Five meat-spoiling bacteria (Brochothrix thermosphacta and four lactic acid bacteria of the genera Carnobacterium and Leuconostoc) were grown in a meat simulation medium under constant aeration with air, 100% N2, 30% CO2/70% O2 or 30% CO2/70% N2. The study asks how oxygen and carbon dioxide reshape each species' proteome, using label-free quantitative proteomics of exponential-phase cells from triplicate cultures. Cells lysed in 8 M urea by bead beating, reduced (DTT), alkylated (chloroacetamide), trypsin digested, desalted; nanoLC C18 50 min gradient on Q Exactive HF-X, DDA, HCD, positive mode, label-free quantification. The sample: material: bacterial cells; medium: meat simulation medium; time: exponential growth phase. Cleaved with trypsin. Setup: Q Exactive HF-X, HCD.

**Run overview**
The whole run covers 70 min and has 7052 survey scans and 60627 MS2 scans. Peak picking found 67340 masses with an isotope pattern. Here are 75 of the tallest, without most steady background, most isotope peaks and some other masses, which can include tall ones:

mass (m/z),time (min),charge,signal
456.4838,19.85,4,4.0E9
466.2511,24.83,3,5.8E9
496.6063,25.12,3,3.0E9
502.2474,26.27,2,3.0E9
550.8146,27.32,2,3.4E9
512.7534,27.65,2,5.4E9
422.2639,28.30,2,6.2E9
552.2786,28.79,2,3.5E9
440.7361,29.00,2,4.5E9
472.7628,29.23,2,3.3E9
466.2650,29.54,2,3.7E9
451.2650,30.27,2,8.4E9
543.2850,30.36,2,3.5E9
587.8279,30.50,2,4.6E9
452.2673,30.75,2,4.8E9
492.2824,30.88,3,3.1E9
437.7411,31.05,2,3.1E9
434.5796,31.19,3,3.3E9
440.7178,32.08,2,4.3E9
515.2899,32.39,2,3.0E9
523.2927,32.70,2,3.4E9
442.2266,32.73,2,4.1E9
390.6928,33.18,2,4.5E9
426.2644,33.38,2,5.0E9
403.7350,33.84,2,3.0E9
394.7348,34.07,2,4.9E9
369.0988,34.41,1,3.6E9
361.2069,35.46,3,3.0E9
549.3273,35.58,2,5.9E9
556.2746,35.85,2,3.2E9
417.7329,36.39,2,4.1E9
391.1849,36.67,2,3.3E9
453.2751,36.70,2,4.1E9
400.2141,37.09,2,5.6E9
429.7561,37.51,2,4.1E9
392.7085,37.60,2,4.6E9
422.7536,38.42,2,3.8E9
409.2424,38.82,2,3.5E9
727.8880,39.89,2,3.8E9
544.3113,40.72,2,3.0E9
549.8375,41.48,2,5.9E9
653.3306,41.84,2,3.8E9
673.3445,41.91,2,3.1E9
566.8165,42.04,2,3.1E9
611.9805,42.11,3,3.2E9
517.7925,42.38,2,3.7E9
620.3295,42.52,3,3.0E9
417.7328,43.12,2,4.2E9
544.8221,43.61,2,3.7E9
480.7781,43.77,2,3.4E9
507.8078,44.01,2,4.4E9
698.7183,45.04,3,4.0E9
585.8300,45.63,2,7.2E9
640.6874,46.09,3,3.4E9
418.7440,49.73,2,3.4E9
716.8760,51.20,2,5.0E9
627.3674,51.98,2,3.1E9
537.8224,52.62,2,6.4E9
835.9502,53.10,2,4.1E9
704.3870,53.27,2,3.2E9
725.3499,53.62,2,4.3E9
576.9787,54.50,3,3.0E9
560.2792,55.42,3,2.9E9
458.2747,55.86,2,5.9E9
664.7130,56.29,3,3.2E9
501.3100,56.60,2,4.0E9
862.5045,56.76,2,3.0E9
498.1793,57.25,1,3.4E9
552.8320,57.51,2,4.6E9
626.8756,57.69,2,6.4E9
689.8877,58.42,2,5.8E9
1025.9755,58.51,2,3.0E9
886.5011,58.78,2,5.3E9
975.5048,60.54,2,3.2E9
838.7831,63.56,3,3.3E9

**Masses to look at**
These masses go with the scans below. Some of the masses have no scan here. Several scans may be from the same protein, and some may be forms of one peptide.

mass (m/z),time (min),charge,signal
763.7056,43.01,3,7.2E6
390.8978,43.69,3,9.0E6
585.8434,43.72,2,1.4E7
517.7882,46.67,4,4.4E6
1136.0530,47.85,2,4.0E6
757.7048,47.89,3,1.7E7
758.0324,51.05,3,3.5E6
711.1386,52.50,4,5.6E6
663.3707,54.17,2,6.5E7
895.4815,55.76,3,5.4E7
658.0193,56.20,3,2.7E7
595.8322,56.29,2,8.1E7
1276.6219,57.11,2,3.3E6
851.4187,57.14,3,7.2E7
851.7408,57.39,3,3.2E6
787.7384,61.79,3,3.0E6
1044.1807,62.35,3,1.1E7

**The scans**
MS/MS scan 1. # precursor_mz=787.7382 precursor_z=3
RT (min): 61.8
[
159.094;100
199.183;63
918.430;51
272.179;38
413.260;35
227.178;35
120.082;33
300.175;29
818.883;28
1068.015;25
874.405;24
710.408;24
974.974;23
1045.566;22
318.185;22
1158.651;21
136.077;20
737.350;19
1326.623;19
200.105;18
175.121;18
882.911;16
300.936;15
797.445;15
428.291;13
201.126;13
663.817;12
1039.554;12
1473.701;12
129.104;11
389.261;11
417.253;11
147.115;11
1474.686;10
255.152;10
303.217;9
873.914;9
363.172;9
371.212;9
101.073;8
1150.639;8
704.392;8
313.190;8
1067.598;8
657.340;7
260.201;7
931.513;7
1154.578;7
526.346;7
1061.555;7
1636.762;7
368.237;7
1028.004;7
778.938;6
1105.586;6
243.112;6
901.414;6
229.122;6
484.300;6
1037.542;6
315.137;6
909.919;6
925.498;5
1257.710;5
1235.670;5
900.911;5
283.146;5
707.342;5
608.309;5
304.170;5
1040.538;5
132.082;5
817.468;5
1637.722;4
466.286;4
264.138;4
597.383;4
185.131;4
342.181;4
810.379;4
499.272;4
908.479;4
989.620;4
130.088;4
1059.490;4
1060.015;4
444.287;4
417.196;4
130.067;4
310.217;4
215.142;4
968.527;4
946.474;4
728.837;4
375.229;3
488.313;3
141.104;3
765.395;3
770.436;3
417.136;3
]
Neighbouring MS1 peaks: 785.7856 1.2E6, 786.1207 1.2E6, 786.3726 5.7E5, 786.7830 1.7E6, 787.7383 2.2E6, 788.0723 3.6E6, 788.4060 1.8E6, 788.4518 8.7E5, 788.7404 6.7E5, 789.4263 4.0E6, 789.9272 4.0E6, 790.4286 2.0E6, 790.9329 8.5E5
Putative IDs:
#1 LLWLAQYFGDDNQSPFYKR	almost certain, 99%
Protein: 5'(3')-deoxyribonucleotidase (C122C_0430, A0ABM9V2N8)
Assigned peaks:
159.094	W immonium
199.183	a2
918.430	y15^2
272.179	int. LW-CO
413.260	b3
227.178	b2
120.082	F immonium
300.175	int. LW
818.883	y13^2
1068.015	y17^2
874.405	y14-NH3^2
710.408	y5
974.974	y16^2
136.077	Y immonium
737.350	y12^2
1326.623	y11
200.105	int. AQ
175.121	y1
882.911	y14^2
797.445	y6
663.817	y11^2
1039.554	y8
1473.701	y12
303.217	y2
873.914	y14-H2O^2
363.172	int. AQY
371.212	int. WLA
101.073	Q immonium
313.190	int. LAQ
1154.578	y9
526.346	b4
1636.762	y13
243.112	int. NQ
484.300	int. LWLA
909.919	y15-NH3^2
925.498	y7
466.286	y3
597.383	b5
185.131	int. LA
810.379	y13-NH3^2
499.272	int. WLAQ
908.479	y7-NH3
728.837	y12-NH3^2

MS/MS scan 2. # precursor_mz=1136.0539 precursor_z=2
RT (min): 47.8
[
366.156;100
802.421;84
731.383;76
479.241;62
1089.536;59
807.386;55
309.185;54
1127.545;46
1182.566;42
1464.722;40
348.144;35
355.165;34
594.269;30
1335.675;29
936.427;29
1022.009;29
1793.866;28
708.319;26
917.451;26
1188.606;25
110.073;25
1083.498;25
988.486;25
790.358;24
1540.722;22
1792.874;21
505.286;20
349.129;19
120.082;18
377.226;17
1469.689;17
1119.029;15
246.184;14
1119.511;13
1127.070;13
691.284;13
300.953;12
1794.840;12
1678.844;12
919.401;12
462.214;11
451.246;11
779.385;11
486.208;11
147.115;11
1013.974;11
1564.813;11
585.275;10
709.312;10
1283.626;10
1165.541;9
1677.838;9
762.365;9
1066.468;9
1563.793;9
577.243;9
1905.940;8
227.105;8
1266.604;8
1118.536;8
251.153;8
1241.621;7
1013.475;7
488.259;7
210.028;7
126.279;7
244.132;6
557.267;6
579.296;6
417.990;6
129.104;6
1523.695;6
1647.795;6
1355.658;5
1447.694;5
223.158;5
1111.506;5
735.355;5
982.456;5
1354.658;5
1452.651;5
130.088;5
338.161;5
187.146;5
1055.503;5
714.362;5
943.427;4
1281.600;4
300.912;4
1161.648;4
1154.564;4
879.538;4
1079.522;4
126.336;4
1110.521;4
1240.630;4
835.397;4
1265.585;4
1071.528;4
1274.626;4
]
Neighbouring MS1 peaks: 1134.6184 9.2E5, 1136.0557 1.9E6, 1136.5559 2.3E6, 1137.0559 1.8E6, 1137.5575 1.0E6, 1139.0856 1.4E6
Putative IDs:
#1 NNHIDNVEFVTADAPEQMVK	almost certain, 99%
Protein: 23S rRNA (Uracil(1939)-C(5))-methyltransferase RlmD (rlmD, A0AB35G1W6)
Assigned peaks:
366.156	b3
802.421	y7
731.383	y6
479.241	b4
1089.536	y10
807.386	b7
1127.545	precursor-NH3^2
1182.566	b10
1464.722	y13
348.144	b3-H2O
355.165	int. PEQ
594.269	b5
1335.675	y12
936.427	b8
1022.009	y18^2
1793.866	y16+i
708.319	b6
917.451	y8
1188.606	y11
110.073	H immonium
1083.498	b9
988.486	y9
790.358	b7-NH3
1540.722	b14
1792.874	y16
505.286	y4
349.129	b3-NH3
120.082	F immonium
377.226	y3
1469.689	b13
246.184	y2
691.284	b6-NH3
1678.844	y15+i
919.401	b8-NH3
462.214	b4-NH3
451.246	a4
779.385	a7
486.208	int. PEQM
147.115	y1
585.275	int. PEQMV
1283.626	b11
1165.541	b10-NH3
1677.838	y15
1066.468	b9-NH3
1563.793	y14
577.243	b5-NH3
1905.940	y17
227.105	int. PE
251.153	int. HI
488.259	y4-NH3
129.104	y1-H2O
1523.695	b14-NH3
1355.658	b12+i
1447.694	y13-NH3
223.158	int. HI-CO
1354.658	b12
1452.651	b13-NH3
130.088	y1-NH3
338.161	a3
1055.503	a9
714.362	y6-NH3
1071.528	y10-H2O

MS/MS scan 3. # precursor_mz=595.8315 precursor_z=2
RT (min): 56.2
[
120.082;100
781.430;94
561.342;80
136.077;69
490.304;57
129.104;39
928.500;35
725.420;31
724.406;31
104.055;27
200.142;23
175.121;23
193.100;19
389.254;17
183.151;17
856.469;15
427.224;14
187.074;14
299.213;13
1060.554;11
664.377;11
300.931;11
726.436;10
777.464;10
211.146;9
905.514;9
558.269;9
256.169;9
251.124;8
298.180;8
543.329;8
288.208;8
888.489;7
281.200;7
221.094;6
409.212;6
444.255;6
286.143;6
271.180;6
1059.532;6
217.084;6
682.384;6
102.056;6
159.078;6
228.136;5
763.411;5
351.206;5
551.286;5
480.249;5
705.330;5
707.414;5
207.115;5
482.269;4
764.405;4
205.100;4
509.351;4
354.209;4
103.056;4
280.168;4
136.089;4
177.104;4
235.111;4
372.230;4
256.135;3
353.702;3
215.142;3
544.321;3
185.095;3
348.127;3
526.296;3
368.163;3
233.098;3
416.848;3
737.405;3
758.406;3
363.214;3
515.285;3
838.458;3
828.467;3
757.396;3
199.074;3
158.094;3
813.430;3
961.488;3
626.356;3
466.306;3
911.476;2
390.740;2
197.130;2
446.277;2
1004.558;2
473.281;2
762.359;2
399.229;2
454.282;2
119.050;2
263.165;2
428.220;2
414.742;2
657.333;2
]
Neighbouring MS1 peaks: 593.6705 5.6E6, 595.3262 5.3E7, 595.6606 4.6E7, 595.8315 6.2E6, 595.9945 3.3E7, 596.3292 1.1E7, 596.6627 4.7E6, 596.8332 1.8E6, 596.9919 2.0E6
Putative IDs:
#1 DAVQILAEGFK	almost certain, 99%
Protein: 23S rRNA (Uracil(1939)-C(5))-methyltransferase RlmD (rlmD, A0AB35G1W6)
Assigned peaks:
120.082	F immonium
129.104	y1-H2O
187.074	b2
664.377	y6
777.464	y7
905.514	y8
888.489	y8-NH3
444.255	y8-H2O^2
286.143	b3
102.056	E immonium
159.078	a2
351.206	y3
551.286	y5
480.249	y4
Probable co-eluting peptide: AKVPLSEMFGYATTLR (3+, m/z 595.33): y1 175.121, b2 200.142, y2 288.208, b3 299.213, y3 389.254, y4 490.304, b5 509.351, y5 561.342, y6 724.406, y7 781.430, b8 856.469, y8 928.500, y9 1059.532, b10 1060.554

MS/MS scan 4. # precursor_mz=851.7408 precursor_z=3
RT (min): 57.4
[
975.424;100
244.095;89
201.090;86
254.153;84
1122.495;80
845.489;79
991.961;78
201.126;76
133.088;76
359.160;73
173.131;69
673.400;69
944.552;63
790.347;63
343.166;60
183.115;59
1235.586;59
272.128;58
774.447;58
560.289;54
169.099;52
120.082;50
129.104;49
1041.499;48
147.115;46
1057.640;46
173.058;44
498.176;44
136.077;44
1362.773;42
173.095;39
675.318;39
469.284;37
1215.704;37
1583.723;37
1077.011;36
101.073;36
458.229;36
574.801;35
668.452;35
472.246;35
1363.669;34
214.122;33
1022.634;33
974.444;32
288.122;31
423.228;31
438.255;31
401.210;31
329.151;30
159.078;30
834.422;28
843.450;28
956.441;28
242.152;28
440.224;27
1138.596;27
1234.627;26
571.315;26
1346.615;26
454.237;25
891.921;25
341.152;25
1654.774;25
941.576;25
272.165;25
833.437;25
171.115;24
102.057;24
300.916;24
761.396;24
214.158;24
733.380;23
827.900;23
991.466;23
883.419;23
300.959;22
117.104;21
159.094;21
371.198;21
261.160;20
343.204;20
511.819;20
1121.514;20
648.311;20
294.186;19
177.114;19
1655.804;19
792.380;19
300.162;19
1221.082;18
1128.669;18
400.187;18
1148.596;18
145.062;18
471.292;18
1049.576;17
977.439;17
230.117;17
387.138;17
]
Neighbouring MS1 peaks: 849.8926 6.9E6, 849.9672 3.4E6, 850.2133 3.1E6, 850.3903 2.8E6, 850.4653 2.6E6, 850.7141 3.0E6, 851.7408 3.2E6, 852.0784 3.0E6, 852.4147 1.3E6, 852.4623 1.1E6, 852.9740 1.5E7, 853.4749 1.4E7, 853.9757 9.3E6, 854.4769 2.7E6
Putative IDs:
#1 LSAEAVAEQAGYQLFGQN(+0.98)DHFEK	almost certain, 98%
Protein: 5'(3')-deoxyribonucleotidase (C122C_0430, A0ABM9V2N8)
Assigned peaks:
975.424	y8
254.153	b3-H2O
1122.495	y9
991.961	y17^2
201.126	b2
359.160	int. SAEA
173.131	a2
790.347	y6
183.115	b2-H2O
1235.586	y10
272.128	int. AEA
560.289	y4
120.082	F immonium
129.104	y1-H2O
1041.499	y18^2
147.115	y1
136.077	Y immonium
675.318	y5
1583.723	y13
1077.011	y19^2
101.073	Q immonium
472.246	b5
288.122	int. SAE
423.228	y3
401.210	b4
329.151	int. AEQ
956.441	y16^2
242.152	int. AVA
571.315	b6
1346.615	y11-NH3
454.237	b5-H2O
891.921	y15^2
1654.774	y14
272.165	b3
102.057	E immonium
371.198	int. AEAV
300.162	int. EAV
400.187	int. AEQA

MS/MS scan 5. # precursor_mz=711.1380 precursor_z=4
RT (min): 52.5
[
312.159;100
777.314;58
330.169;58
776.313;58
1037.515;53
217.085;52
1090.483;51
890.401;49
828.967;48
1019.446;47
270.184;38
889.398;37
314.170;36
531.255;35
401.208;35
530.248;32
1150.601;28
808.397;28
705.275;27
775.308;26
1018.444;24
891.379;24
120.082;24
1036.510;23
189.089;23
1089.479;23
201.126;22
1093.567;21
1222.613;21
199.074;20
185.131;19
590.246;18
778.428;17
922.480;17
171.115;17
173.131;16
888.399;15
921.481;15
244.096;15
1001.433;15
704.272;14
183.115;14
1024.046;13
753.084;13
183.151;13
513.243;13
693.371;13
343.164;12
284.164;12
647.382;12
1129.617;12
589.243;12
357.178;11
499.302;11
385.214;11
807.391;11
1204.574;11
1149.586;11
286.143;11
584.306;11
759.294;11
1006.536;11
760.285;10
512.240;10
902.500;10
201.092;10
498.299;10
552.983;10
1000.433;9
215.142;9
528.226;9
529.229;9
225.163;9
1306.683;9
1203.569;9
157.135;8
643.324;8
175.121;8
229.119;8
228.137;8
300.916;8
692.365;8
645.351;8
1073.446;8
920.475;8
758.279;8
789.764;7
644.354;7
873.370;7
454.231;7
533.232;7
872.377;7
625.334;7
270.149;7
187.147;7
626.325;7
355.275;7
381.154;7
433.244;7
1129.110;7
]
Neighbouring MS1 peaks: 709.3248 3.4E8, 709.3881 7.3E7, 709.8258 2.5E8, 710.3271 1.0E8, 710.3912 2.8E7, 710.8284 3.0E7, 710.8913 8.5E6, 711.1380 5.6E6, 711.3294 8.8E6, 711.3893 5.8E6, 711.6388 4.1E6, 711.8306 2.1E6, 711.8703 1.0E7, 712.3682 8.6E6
Putative IDs:
#1 IDGAVQPIDQFPQTTHVESITIFKR as its M+1 isotope	about even, 50%
Protein: 23S rRNA (Uracil(1939)-C(5))-methyltransferase RlmD (rlmD, A0AB35G1W6), if the peptide is right
Assigned peaks:
1037.515	b10
828.967	y14^2
120.082	F immonium
201.126	a2
1024.046	y17^2
753.084	y19^3
647.382	y5-NH3
1129.617	y19^2+i
357.178	b4
286.143	b3
584.306	b6
902.500	y15^2
552.983	y14^3
1306.683	y23^2
175.121	y1
229.119	b2
1129.110	y19^2

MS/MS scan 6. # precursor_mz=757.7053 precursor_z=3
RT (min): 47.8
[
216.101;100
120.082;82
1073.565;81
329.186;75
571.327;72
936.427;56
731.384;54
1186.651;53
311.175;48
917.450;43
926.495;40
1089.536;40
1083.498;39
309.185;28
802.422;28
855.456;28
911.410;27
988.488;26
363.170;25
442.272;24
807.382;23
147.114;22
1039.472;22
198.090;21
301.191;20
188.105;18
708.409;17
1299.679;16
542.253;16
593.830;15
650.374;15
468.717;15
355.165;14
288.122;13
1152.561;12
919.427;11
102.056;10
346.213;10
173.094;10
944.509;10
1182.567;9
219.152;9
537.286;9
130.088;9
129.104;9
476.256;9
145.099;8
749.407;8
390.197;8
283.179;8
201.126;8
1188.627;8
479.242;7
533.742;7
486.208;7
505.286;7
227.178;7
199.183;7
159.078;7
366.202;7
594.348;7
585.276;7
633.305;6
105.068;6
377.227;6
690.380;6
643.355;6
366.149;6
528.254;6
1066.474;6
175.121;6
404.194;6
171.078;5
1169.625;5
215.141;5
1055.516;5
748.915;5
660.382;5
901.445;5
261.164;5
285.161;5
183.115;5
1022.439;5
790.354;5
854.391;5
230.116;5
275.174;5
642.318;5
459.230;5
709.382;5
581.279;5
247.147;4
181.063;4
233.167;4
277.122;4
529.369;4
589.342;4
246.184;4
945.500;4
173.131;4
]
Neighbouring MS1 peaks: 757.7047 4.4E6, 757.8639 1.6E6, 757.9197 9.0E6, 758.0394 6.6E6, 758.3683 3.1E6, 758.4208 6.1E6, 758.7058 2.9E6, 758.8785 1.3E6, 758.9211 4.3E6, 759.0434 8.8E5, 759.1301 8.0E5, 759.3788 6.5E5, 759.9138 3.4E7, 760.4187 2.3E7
The same neutral mass as scan 2, in a different charge state and at about the same time. The peaks in common include scan 2's y2, y3, y4, y6, y7, y8, y9 and y10.
Putative IDs:
#1 NNHIDNVEFVTADAPEQMVK	almost certain, 99%
Protein: 23S rRNA (Uracil(1939)-C(5))-methyltransferase RlmD (rlmD, A0AB35G1W6)
Assigned peaks:
120.082	F immonium
936.427	b8
731.384	y6
917.450	y8
1089.536	y10
1083.498	b9
802.422	y7
988.488	y9
807.382	b7
147.114	y1
542.253	b9^2
468.717	b8^2
355.165	int. PEQ
288.122	int. TAD
102.056	E immonium
1182.567	b10
130.088	y1-NH3
129.104	y1-H2O
479.242	b4
533.742	b9-NH3^2
486.208	int. PEQM
505.286	y4
585.276	int. PEQMV
633.305	b11-H2O^2
377.227	y3
1066.474	b9-NH3
404.194	b7^2
790.354	b7-NH3
642.318	b11^2
459.230	y8^2
246.184	y2
Probable co-eluting peptide: NTIIFAFHPQAQK (2+, m/z 757.92): b2 216.101, y2 275.174, b3 329.186, y3 346.213, b4 442.272, y5 571.327, b5 589.342, b6 660.382, y7 855.456, y8 926.495, b8 944.509, y9 1073.565, b10 1169.625, y10 1186.651

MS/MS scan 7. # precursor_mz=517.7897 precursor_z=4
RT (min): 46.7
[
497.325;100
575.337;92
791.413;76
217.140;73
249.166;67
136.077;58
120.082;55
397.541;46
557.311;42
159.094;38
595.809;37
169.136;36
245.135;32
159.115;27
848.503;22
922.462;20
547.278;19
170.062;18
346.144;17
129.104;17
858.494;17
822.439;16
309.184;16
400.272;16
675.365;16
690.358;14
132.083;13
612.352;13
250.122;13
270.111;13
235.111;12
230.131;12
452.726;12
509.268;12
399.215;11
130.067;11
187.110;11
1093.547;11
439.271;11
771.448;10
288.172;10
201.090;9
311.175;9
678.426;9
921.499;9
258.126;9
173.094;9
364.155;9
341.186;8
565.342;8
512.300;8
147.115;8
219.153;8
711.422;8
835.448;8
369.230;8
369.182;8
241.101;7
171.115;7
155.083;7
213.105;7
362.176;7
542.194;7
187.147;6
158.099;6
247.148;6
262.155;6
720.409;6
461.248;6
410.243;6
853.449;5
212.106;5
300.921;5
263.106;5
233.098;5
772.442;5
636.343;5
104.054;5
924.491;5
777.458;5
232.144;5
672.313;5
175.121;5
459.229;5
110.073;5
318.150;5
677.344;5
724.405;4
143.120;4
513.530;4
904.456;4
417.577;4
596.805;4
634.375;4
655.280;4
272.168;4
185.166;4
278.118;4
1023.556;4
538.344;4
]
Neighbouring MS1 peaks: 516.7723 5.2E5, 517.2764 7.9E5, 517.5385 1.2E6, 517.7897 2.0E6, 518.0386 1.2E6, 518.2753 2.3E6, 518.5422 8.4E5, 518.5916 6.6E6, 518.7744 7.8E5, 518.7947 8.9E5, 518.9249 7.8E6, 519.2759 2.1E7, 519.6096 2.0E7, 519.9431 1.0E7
Putative IDs:
#1 WAEDGLKPNVVFVDPPRK as its M+1 isotope	highly likely, 90%
Protein: 23S rRNA (Uracil(1939)-C(5))-methyltransferase RlmD (rlmD, A0AB35G1W6)
Assigned peaks:
497.325	y4
249.166	y4^2
120.082	F immonium
557.311	int. PNVVF
159.094	W immonium
547.278	b10-NH3^2
129.104	y1-H2O
858.494	y7
400.272	y3
612.352	y5
230.131	a2
1093.547	b10-NH3
439.271	int. KPNV
311.175	int. PNV
258.126	b2
147.115	y1
711.422	y6
362.176	int. FVD
461.248	int. VFVD
410.243	int. PNVV
672.313	b6
459.229	int. FVDP
596.805	b11-NH3^2
634.375	y11^2

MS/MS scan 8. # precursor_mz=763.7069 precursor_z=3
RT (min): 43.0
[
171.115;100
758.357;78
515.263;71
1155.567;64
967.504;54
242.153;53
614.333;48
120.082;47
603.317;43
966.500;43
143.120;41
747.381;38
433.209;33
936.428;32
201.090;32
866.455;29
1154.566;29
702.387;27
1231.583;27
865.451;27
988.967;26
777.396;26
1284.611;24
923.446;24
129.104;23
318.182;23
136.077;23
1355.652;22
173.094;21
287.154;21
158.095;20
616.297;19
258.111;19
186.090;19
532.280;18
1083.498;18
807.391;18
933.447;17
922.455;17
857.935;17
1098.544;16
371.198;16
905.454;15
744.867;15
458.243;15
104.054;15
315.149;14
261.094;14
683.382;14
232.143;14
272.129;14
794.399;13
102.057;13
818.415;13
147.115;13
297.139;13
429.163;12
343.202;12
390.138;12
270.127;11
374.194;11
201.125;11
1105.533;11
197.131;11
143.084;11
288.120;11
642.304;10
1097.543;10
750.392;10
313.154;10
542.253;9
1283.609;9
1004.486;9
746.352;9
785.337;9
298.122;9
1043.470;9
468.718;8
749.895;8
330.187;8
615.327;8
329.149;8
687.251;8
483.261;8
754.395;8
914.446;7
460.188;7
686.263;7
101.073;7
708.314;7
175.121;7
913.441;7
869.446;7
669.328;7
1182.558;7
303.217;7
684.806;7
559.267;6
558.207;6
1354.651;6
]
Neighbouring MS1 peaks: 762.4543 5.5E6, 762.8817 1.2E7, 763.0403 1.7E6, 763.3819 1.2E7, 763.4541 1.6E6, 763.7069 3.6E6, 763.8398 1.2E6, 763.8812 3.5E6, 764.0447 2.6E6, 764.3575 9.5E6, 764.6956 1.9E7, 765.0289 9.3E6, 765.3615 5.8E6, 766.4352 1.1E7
Putative IDs:
#1 NNHIDNVEFVTADAPEQM(+15.99)VK as its M+2 isotope	highly likely, 90%
Protein: 23S rRNA (Uracil(1939)-C(5))-methyltransferase RlmD (rlmD, A0AB35G1W6)
Assigned peaks:
1155.567	a10+i
120.082	F immonium
747.381	y6
936.428	b8
1154.566	a10
1284.611	b11+i
129.104	y1-H2O
1355.652	b12+i
1083.498	b9
807.391	b7
933.447	y8
104.054	M immonium
683.382	y6-CH4SO
102.057	E immonium
818.415	y7
147.115	y1
374.194	y6^2
1105.533	y10
642.304	b11^2
542.253	b9^2
1283.609	b11
1004.486	y9
468.718	b8^2
101.073	Q immonium
708.314	b6
869.446	y8-CH4SO
1182.558	b10
1354.651	b12

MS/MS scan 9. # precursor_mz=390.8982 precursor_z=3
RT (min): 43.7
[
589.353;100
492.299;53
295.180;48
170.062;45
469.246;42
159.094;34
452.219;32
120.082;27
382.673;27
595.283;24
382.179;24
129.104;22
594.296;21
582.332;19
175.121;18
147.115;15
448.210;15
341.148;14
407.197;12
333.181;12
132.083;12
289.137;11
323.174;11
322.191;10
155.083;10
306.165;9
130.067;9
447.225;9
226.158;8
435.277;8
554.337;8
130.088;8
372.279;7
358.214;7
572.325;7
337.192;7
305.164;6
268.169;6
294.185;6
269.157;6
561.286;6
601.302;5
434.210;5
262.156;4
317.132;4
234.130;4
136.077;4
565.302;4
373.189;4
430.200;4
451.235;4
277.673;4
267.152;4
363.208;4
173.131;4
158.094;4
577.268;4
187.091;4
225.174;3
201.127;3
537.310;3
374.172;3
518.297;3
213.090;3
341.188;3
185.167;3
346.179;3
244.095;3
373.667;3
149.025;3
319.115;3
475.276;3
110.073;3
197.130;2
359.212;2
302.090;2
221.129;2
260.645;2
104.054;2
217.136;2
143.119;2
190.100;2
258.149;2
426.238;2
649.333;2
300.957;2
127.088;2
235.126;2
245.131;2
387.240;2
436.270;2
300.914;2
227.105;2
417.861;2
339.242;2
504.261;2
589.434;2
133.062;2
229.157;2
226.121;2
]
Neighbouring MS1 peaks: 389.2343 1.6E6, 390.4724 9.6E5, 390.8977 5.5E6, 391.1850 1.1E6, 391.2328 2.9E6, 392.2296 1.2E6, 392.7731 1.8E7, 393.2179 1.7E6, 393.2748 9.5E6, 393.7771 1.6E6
Putative IDs:
#1 KPDQIPGIFR	almost certain, 99%
Protein: 5'(3')-deoxyribonucleotidase (C122C_0430, A0ABM9V2N8)
Assigned peaks:
589.353	y5
492.299	y4
295.180	y5^2
469.246	b4
452.219	b4-NH3
120.082	F immonium
582.332	b5
175.121	y1
341.148	int. PDQ
323.174	b3-H2O
322.191	y2
155.083	int. PG
226.158	b2
435.277	y3
554.337	a5
572.325	y5-NH3
305.164	y2-NH3
268.169	int. IPG
565.302	b5-NH3
451.235	b4-H2O
158.094	y1-NH3
213.090	int. PD
341.188	b3
244.095	int. DQ
475.276	y4-NH3
127.088	int. PG-CO
235.126	b4^2
226.121	b4-H2O^2

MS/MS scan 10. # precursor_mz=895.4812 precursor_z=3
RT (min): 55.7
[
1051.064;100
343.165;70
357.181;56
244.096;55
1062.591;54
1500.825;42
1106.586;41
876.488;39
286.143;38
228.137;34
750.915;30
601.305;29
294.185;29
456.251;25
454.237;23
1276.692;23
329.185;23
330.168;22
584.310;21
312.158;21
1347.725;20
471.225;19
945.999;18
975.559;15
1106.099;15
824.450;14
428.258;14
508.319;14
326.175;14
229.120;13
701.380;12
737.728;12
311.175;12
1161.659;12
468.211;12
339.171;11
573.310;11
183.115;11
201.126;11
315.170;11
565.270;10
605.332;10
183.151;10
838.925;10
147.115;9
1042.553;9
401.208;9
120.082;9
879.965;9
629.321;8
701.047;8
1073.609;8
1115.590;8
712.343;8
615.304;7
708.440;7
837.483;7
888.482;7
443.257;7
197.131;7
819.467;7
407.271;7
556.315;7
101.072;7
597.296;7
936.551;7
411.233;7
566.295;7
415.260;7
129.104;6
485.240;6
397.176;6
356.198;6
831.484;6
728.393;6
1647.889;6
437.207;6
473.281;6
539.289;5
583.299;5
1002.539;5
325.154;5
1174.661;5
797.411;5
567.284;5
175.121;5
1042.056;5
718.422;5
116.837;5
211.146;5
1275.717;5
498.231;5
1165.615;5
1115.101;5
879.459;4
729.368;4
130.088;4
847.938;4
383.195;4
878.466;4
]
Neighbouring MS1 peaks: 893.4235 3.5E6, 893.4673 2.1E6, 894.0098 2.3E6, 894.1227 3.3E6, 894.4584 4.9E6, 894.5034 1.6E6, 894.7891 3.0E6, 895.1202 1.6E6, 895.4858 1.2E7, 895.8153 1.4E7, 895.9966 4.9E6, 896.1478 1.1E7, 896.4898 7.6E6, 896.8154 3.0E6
Putative IDs:
#1 IDGAVQPIDQFPQTTHVESITIFK	almost certain, 99%
Protein: 23S rRNA (Uracil(1939)-C(5))-methyltransferase RlmD (rlmD, A0AB35G1W6)
Assigned peaks:
1051.064	y18^2
343.165	int. DGAV
357.181	b4
244.096	int. DQ
1500.825	y13
1106.586	y19-NH3^2
286.143	b3
228.137	int. VQ
750.915	y13^2
601.305	int. PIDQF
294.185	y2
456.251	b5
454.237	int. QPID
329.185	a4
584.310	b6
945.999	y16^2
1106.099	y19-H2O^2
824.450	y14^2
428.258	a5
508.319	y4
326.175	int. PID
229.120	b2
339.171	b4-H2O
201.126	a2
183.151	int. PI-CO
147.115	y1
1042.553	y18-NH3^2
120.082	F immonium
879.965	y15-NH3^2
1073.609	y9
708.440	y6
837.483	y7
888.482	y15^2
819.467	y7-H2O
407.271	y3
556.315	a6
101.072	Q immonium
936.551	y8
566.295	b6-H2O
415.260	int. SITI
129.104	y1-H2O
356.198	int. GAVQ
1647.889	y14
1002.539	y17^2
1174.661	y10
567.284	b6-NH3
1042.056	y18-H2O^2
211.146	int. PI
1275.717	y11
1115.101	y19^2
130.088	y1-NH3
Probable co-eluting peptide: LSEIADVSVGTISTLER (2+, m/z 895.49): y1 175.121, b3 330.168, b4 443.257, y5 605.332, b6 629.321, y6 718.422, b7 728.393, y8 876.488, y9 975.559, y10 1062.591, y11 1161.659, y12 1276.692, y13 1347.725

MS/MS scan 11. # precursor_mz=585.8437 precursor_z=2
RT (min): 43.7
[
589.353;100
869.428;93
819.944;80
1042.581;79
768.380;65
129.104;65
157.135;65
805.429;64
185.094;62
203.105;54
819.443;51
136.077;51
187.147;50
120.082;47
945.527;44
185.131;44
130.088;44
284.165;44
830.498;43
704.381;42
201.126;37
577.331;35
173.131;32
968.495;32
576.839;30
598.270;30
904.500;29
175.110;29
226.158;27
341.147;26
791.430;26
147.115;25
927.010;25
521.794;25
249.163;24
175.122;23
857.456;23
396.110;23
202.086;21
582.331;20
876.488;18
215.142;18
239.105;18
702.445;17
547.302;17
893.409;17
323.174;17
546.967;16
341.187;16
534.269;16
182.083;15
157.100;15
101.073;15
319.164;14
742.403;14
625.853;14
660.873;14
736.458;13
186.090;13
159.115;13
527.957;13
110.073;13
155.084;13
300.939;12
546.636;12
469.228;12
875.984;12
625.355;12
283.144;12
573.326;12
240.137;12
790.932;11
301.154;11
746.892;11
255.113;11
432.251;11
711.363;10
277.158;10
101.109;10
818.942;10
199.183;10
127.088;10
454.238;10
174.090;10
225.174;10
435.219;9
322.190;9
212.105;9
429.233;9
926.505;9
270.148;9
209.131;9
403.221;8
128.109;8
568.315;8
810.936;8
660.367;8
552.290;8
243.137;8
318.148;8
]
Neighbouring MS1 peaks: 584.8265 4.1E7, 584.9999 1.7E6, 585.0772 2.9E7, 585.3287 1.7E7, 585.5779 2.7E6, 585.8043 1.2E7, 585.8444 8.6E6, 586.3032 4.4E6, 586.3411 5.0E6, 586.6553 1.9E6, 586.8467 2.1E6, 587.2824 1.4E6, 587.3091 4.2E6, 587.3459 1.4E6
Same neutral mass as scan 9, at another charge and at about the same time. Recurring here: scan 9's b2, b3, b5, y1, y2 and y5.
Putative IDs:
#1 KPDQIPGIFR	almost certain, 99%
Protein: 5'(3')-deoxyribonucleotidase (C122C_0430, A0ABM9V2N8)
Assigned peaks:
589.353	y5
1042.581	y9
120.082	F immonium
945.527	y8
830.498	y7
577.331	precursor-NH3^2
576.839	precursor-H2O^2
226.158	b2
341.147	int. PDQ
521.794	y9^2
175.122	y1
582.331	b5
323.174	b3-H2O
341.187	b3
101.073	Q immonium
101.109	a1
454.238	int. PDQI
322.190	y2
209.131	b2-NH3

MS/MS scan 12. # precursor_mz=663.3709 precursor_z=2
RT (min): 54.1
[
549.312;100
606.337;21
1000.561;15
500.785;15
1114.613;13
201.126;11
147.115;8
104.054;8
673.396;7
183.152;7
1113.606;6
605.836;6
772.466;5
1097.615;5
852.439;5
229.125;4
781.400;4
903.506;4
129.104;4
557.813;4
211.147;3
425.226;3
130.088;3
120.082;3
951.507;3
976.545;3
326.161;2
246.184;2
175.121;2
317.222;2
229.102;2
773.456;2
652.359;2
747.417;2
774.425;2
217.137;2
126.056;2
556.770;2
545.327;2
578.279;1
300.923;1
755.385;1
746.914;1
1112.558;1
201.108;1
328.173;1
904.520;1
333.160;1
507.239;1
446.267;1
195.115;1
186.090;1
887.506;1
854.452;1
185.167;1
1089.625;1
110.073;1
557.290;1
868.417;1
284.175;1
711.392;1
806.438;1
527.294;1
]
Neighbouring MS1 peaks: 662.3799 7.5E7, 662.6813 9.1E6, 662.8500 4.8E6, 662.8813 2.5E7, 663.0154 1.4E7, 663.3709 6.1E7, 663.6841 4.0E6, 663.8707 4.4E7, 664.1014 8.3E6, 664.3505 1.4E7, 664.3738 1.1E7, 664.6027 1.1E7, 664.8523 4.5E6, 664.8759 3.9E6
Putative IDs:
#1 DLPPMVGAVEAVK	almost certain, 99%
Protein: 5'(3')-deoxyribonucleotidase (C122C_0430, A0ABM9V2N8)
Assigned peaks:
549.312	y11^2
1000.561	y10
500.785	y10^2
201.126	a2
147.115	y1
104.054	M immonium
673.396	y7
183.152	int. LP-CO
772.466	y8
1097.615	y11
781.400	b8
903.506	y9
129.104	y1-H2O
211.147	int. LP
425.226	int. PPMV
130.088	y1-NH3
246.184	y2
317.222	y3
229.102	int. PM
201.108	int. PM-CO
328.173	int. PMV
446.267	y4
195.115	int. PP

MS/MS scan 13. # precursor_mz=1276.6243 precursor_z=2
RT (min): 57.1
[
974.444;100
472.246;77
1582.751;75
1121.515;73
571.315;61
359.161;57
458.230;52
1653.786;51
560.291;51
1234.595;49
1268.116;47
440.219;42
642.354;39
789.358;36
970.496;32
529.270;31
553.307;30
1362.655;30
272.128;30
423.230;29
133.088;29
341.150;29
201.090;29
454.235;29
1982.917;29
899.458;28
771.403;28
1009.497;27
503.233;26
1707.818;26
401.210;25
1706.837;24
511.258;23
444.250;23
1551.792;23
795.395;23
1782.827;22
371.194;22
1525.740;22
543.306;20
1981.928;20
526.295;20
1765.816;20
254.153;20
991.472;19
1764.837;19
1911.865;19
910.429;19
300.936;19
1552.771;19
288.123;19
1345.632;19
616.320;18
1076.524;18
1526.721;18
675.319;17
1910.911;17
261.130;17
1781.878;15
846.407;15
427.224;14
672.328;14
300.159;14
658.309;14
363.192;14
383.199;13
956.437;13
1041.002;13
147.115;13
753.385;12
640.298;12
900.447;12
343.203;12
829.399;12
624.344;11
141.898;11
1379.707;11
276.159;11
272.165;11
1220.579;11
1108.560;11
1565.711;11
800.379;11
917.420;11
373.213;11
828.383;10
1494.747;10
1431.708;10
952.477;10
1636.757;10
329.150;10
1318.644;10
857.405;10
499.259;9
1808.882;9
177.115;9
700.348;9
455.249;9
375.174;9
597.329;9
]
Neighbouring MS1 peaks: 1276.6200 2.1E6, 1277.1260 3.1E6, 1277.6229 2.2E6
Relative to scan 4, the neutral mass is about 0.97 Da lighter. Recurring here: that scan's b3, b4, b5, b6, y1, y3, y4 and y5. Shifted by that mass: that scan's y8 to 974.444, y9 to 1121.515, y10 to 1234.595, y13 to 1582.751, y14 to 1653.786.
Putative IDs:
#1 LSAEAVAEQAGYQLFGQNDHFEK	almost certain, 99%
Protein: 5'(3')-deoxyribonucleotidase (C122C_0430, A0ABM9V2N8)
Assigned peaks:
974.444	y8
472.246	b5
1582.751	y13
1121.515	y9
571.315	b6
359.161	int. SAEA
1653.786	y14
560.291	y4
1234.595	y10
1268.116	precursor-NH3^2
642.354	b7
789.358	y6
970.496	b10
553.307	b6-H2O
1362.655	y11
272.128	int. AEA
423.230	y3
201.090	int. AE
454.235	b5-H2O
1982.917	y17+i
899.458	b9
771.403	b8
401.210	b4
444.250	a5
371.194	int. AEAV
1525.740	y12
1981.928	y17
254.153	b3-H2O
991.472	y17^2
288.123	int. SAE
1345.632	y11-NH3
1076.524	y19^2
675.319	y5
300.159	int. EAV
383.199	b4-H2O
956.437	y8-H2O
1041.002	y18^2
147.115	y1
753.385	b8-H2O
624.344	b7-H2O
276.159	y2
272.165	b3
1565.711	y13-NH3
917.420	y7
373.213	a4
952.477	b10-H2O
1636.757	y14-NH3
329.150	int. AEQ
1318.644	b13

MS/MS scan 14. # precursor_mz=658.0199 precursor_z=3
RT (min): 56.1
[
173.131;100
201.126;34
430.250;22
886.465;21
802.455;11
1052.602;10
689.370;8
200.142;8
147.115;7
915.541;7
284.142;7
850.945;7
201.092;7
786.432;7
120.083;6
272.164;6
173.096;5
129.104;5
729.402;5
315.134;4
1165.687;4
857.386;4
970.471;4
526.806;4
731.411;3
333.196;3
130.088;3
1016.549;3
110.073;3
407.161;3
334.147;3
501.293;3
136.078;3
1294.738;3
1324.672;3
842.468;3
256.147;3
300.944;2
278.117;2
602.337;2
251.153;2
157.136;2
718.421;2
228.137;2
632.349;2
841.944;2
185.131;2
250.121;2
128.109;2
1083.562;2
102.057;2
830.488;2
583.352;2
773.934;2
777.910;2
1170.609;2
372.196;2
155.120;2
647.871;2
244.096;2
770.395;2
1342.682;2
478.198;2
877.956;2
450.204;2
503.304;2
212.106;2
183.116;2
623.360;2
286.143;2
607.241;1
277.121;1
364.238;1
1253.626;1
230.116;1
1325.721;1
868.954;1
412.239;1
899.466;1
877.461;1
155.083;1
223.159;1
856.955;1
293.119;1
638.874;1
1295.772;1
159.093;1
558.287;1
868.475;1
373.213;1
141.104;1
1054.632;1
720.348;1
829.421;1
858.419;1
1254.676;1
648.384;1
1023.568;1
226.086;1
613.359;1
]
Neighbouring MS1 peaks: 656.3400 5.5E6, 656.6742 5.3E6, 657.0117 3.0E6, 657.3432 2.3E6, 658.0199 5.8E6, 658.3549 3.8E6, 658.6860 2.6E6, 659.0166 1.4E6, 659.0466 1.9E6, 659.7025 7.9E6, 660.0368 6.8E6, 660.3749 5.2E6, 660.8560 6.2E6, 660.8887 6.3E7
Putative IDs:
#1 SLAENYELHILSTAPWK	almost certain, 99%
Protein: 5'(3')-deoxyribonucleotidase (C122C_0430, A0ABM9V2N8)
Assigned peaks:
173.131	a2
201.126	b2
430.250	y3
886.465	y15^2
802.455	y7
1052.602	y9
689.370	y6
147.115	y1
915.541	y8
284.142	int. PW
850.945	y14^2
272.164	b3
173.096	int. TA
129.104	y1-H2O
729.402	y12^2
315.134	int. AEN
1165.687	y10
526.806	y9^2
333.196	y2
130.088	y1-NH3
110.073	H immonium
407.161	int. ENY
501.293	y4
136.078	Y immonium
1294.738	y11
256.147	int. PW-CO
278.117	int. NY
602.337	y5
251.153	int. LH
157.136	int. LA-CO
841.944	y14-H2O^2
185.131	int. LA
250.121	int. NY-CO
102.057	E immonium
583.352	y10^2
777.910	y13-NH3^2
647.871	y11^2
244.096	int. EN
478.198	int. AENY
877.956	y15-NH3^2
183.116	b2-H2O
364.238	int. LHI
412.239	y3-H2O
877.461	y15-H2O^2
155.083	int. TA-H2O
223.159	int. LH-CO
293.119	int. YE
159.093	W immonium
373.213	int. LSTA
226.086	int. EN-H2O

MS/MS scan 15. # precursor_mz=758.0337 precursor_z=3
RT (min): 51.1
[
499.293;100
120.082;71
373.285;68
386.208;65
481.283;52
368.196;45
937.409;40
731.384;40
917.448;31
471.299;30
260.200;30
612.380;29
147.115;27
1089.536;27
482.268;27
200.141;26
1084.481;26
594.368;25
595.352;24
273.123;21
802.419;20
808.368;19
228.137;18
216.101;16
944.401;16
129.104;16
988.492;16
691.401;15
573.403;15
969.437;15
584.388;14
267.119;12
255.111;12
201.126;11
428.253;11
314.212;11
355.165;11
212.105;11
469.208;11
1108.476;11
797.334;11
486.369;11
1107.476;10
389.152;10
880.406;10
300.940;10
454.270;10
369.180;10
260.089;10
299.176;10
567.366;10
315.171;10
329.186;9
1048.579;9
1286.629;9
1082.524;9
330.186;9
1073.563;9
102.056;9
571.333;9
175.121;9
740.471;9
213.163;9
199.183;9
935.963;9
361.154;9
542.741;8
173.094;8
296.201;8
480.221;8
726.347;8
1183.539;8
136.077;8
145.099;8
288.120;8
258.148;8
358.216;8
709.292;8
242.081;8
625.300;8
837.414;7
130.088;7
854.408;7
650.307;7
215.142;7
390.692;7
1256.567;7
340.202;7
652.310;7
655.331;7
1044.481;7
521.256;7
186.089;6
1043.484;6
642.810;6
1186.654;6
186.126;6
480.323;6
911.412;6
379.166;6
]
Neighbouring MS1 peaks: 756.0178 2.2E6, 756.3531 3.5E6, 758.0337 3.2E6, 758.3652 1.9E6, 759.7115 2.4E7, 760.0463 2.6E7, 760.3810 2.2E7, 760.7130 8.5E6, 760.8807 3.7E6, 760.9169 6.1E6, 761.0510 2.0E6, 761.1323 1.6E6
Compared with scan 6, this peptide measures about 0.99 Da heavier. The peaks in common include that scan's y1, y6, y7, y8, y9 and y10. Shifted by that mass, divided by the ion's charge: that scan's b4 to 480.221, b7 to 808.368, b8 to 937.409, b8^2 to 469.208, b9 to 1084.481.
Putative IDs:
#1 N(+0.98)NHIDNVEFVTADAPEQMVK	about even, 55%
#2 NN(+0.98)HIDNVEFVTADAPEQMVK	less likely, 35%
#3 NNHIDN(+0.98)VEFVTADAPEQMVK	less likely, 5%
Protein: 23S rRNA (Uracil(1939)-C(5))-methyltransferase RlmD (rlmD, A0AB35G1W6)
Assigned peaks, taking the likeliest candidate:
120.082	F immonium
937.409	b8
731.384	y6
917.448	y8
147.115	y1
1089.536	y10
1084.481	b9
802.419	y7
808.368	b7
129.104	y1-H2O
988.492	y9
355.165	int. PEQ
469.208	b8^2
389.152	int. EQM
102.056	E immonium
542.741	b9^2
480.221	b4
1183.539	b10
288.120	int. TAD
709.292	b6
130.088	y1-NH3
642.810	b11^2

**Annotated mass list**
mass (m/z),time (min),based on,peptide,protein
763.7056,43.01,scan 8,NNHIDNVEFVTADAPEQM(+15.99)VK as its M+2 isotope,rlmD
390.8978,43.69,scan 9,KPDQIPGIFR,5'(3')-deoxyribonucleotidase (A0ABM9V2N8)
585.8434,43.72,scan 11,KPDQIPGIFR,5'(3')-deoxyribonucleotidase (A0ABM9V2N8)
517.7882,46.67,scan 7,WAEDGLKPNVVFVDPPRK as its M+1 isotope,rlmD
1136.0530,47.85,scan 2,NNHIDNVEFVTADAPEQMVK,rlmD
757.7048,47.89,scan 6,NNHIDNVEFVTADAPEQMVK,rlmD
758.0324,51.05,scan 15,N(+0.98)NHIDNVEFVTADAPEQMVK (site uncertain),rlmD
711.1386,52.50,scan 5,IDGAVQPIDQFPQTTHVESITIFKR as its M+1 isotope (only a guess),"rlmD, if the peptide is right"
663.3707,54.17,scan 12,DLPPMVGAVEAVK,5'(3')-deoxyribonucleotidase (A0ABM9V2N8)
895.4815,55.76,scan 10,IDGAVQPIDQFPQTTHVESITIFK,rlmD
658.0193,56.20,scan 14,SLAENYELHILSTAPWK,5'(3')-deoxyribonucleotidase (A0ABM9V2N8)
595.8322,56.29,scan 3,DAVQILAEGFK,rlmD
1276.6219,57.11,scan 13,LSAEAVAEQAGYQLFGQNDHFEK,5'(3')-deoxyribonucleotidase (A0ABM9V2N8)
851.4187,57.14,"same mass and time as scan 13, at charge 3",LSAEAVAEQAGYQLFGQNDHFEK,5'(3')-deoxyribonucleotidase (A0ABM9V2N8)
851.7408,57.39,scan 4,LSAEAVAEQAGYQLFGQN(+0.98)DHFEK,5'(3')-deoxyribonucleotidase (A0ABM9V2N8)
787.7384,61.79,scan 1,LLWLAQYFGDDNQSPFYKR,5'(3')-deoxyribonucleotidase (A0ABM9V2N8)
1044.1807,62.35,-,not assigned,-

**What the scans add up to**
- Scans 1, 4, 9, 11, 12, 13 and 14: 5 peptides of 5'(3')-deoxyribonucleotidase (C122C_0430, A0ABM9V2N8). These scans cover residues 34-73, 82-100 and 172-194 of its 198 residues.
- Scans 2, 3, 6, 7, 8, 10 and 15: 4 peptides of 23S rRNA (Uracil(1939)-C(5))-methyltransferase RlmD (rlmD, A0AB35G1W6). These scans cover residues 358-395 and 426-460 of its 464 residues. Scan 5 may belong here too.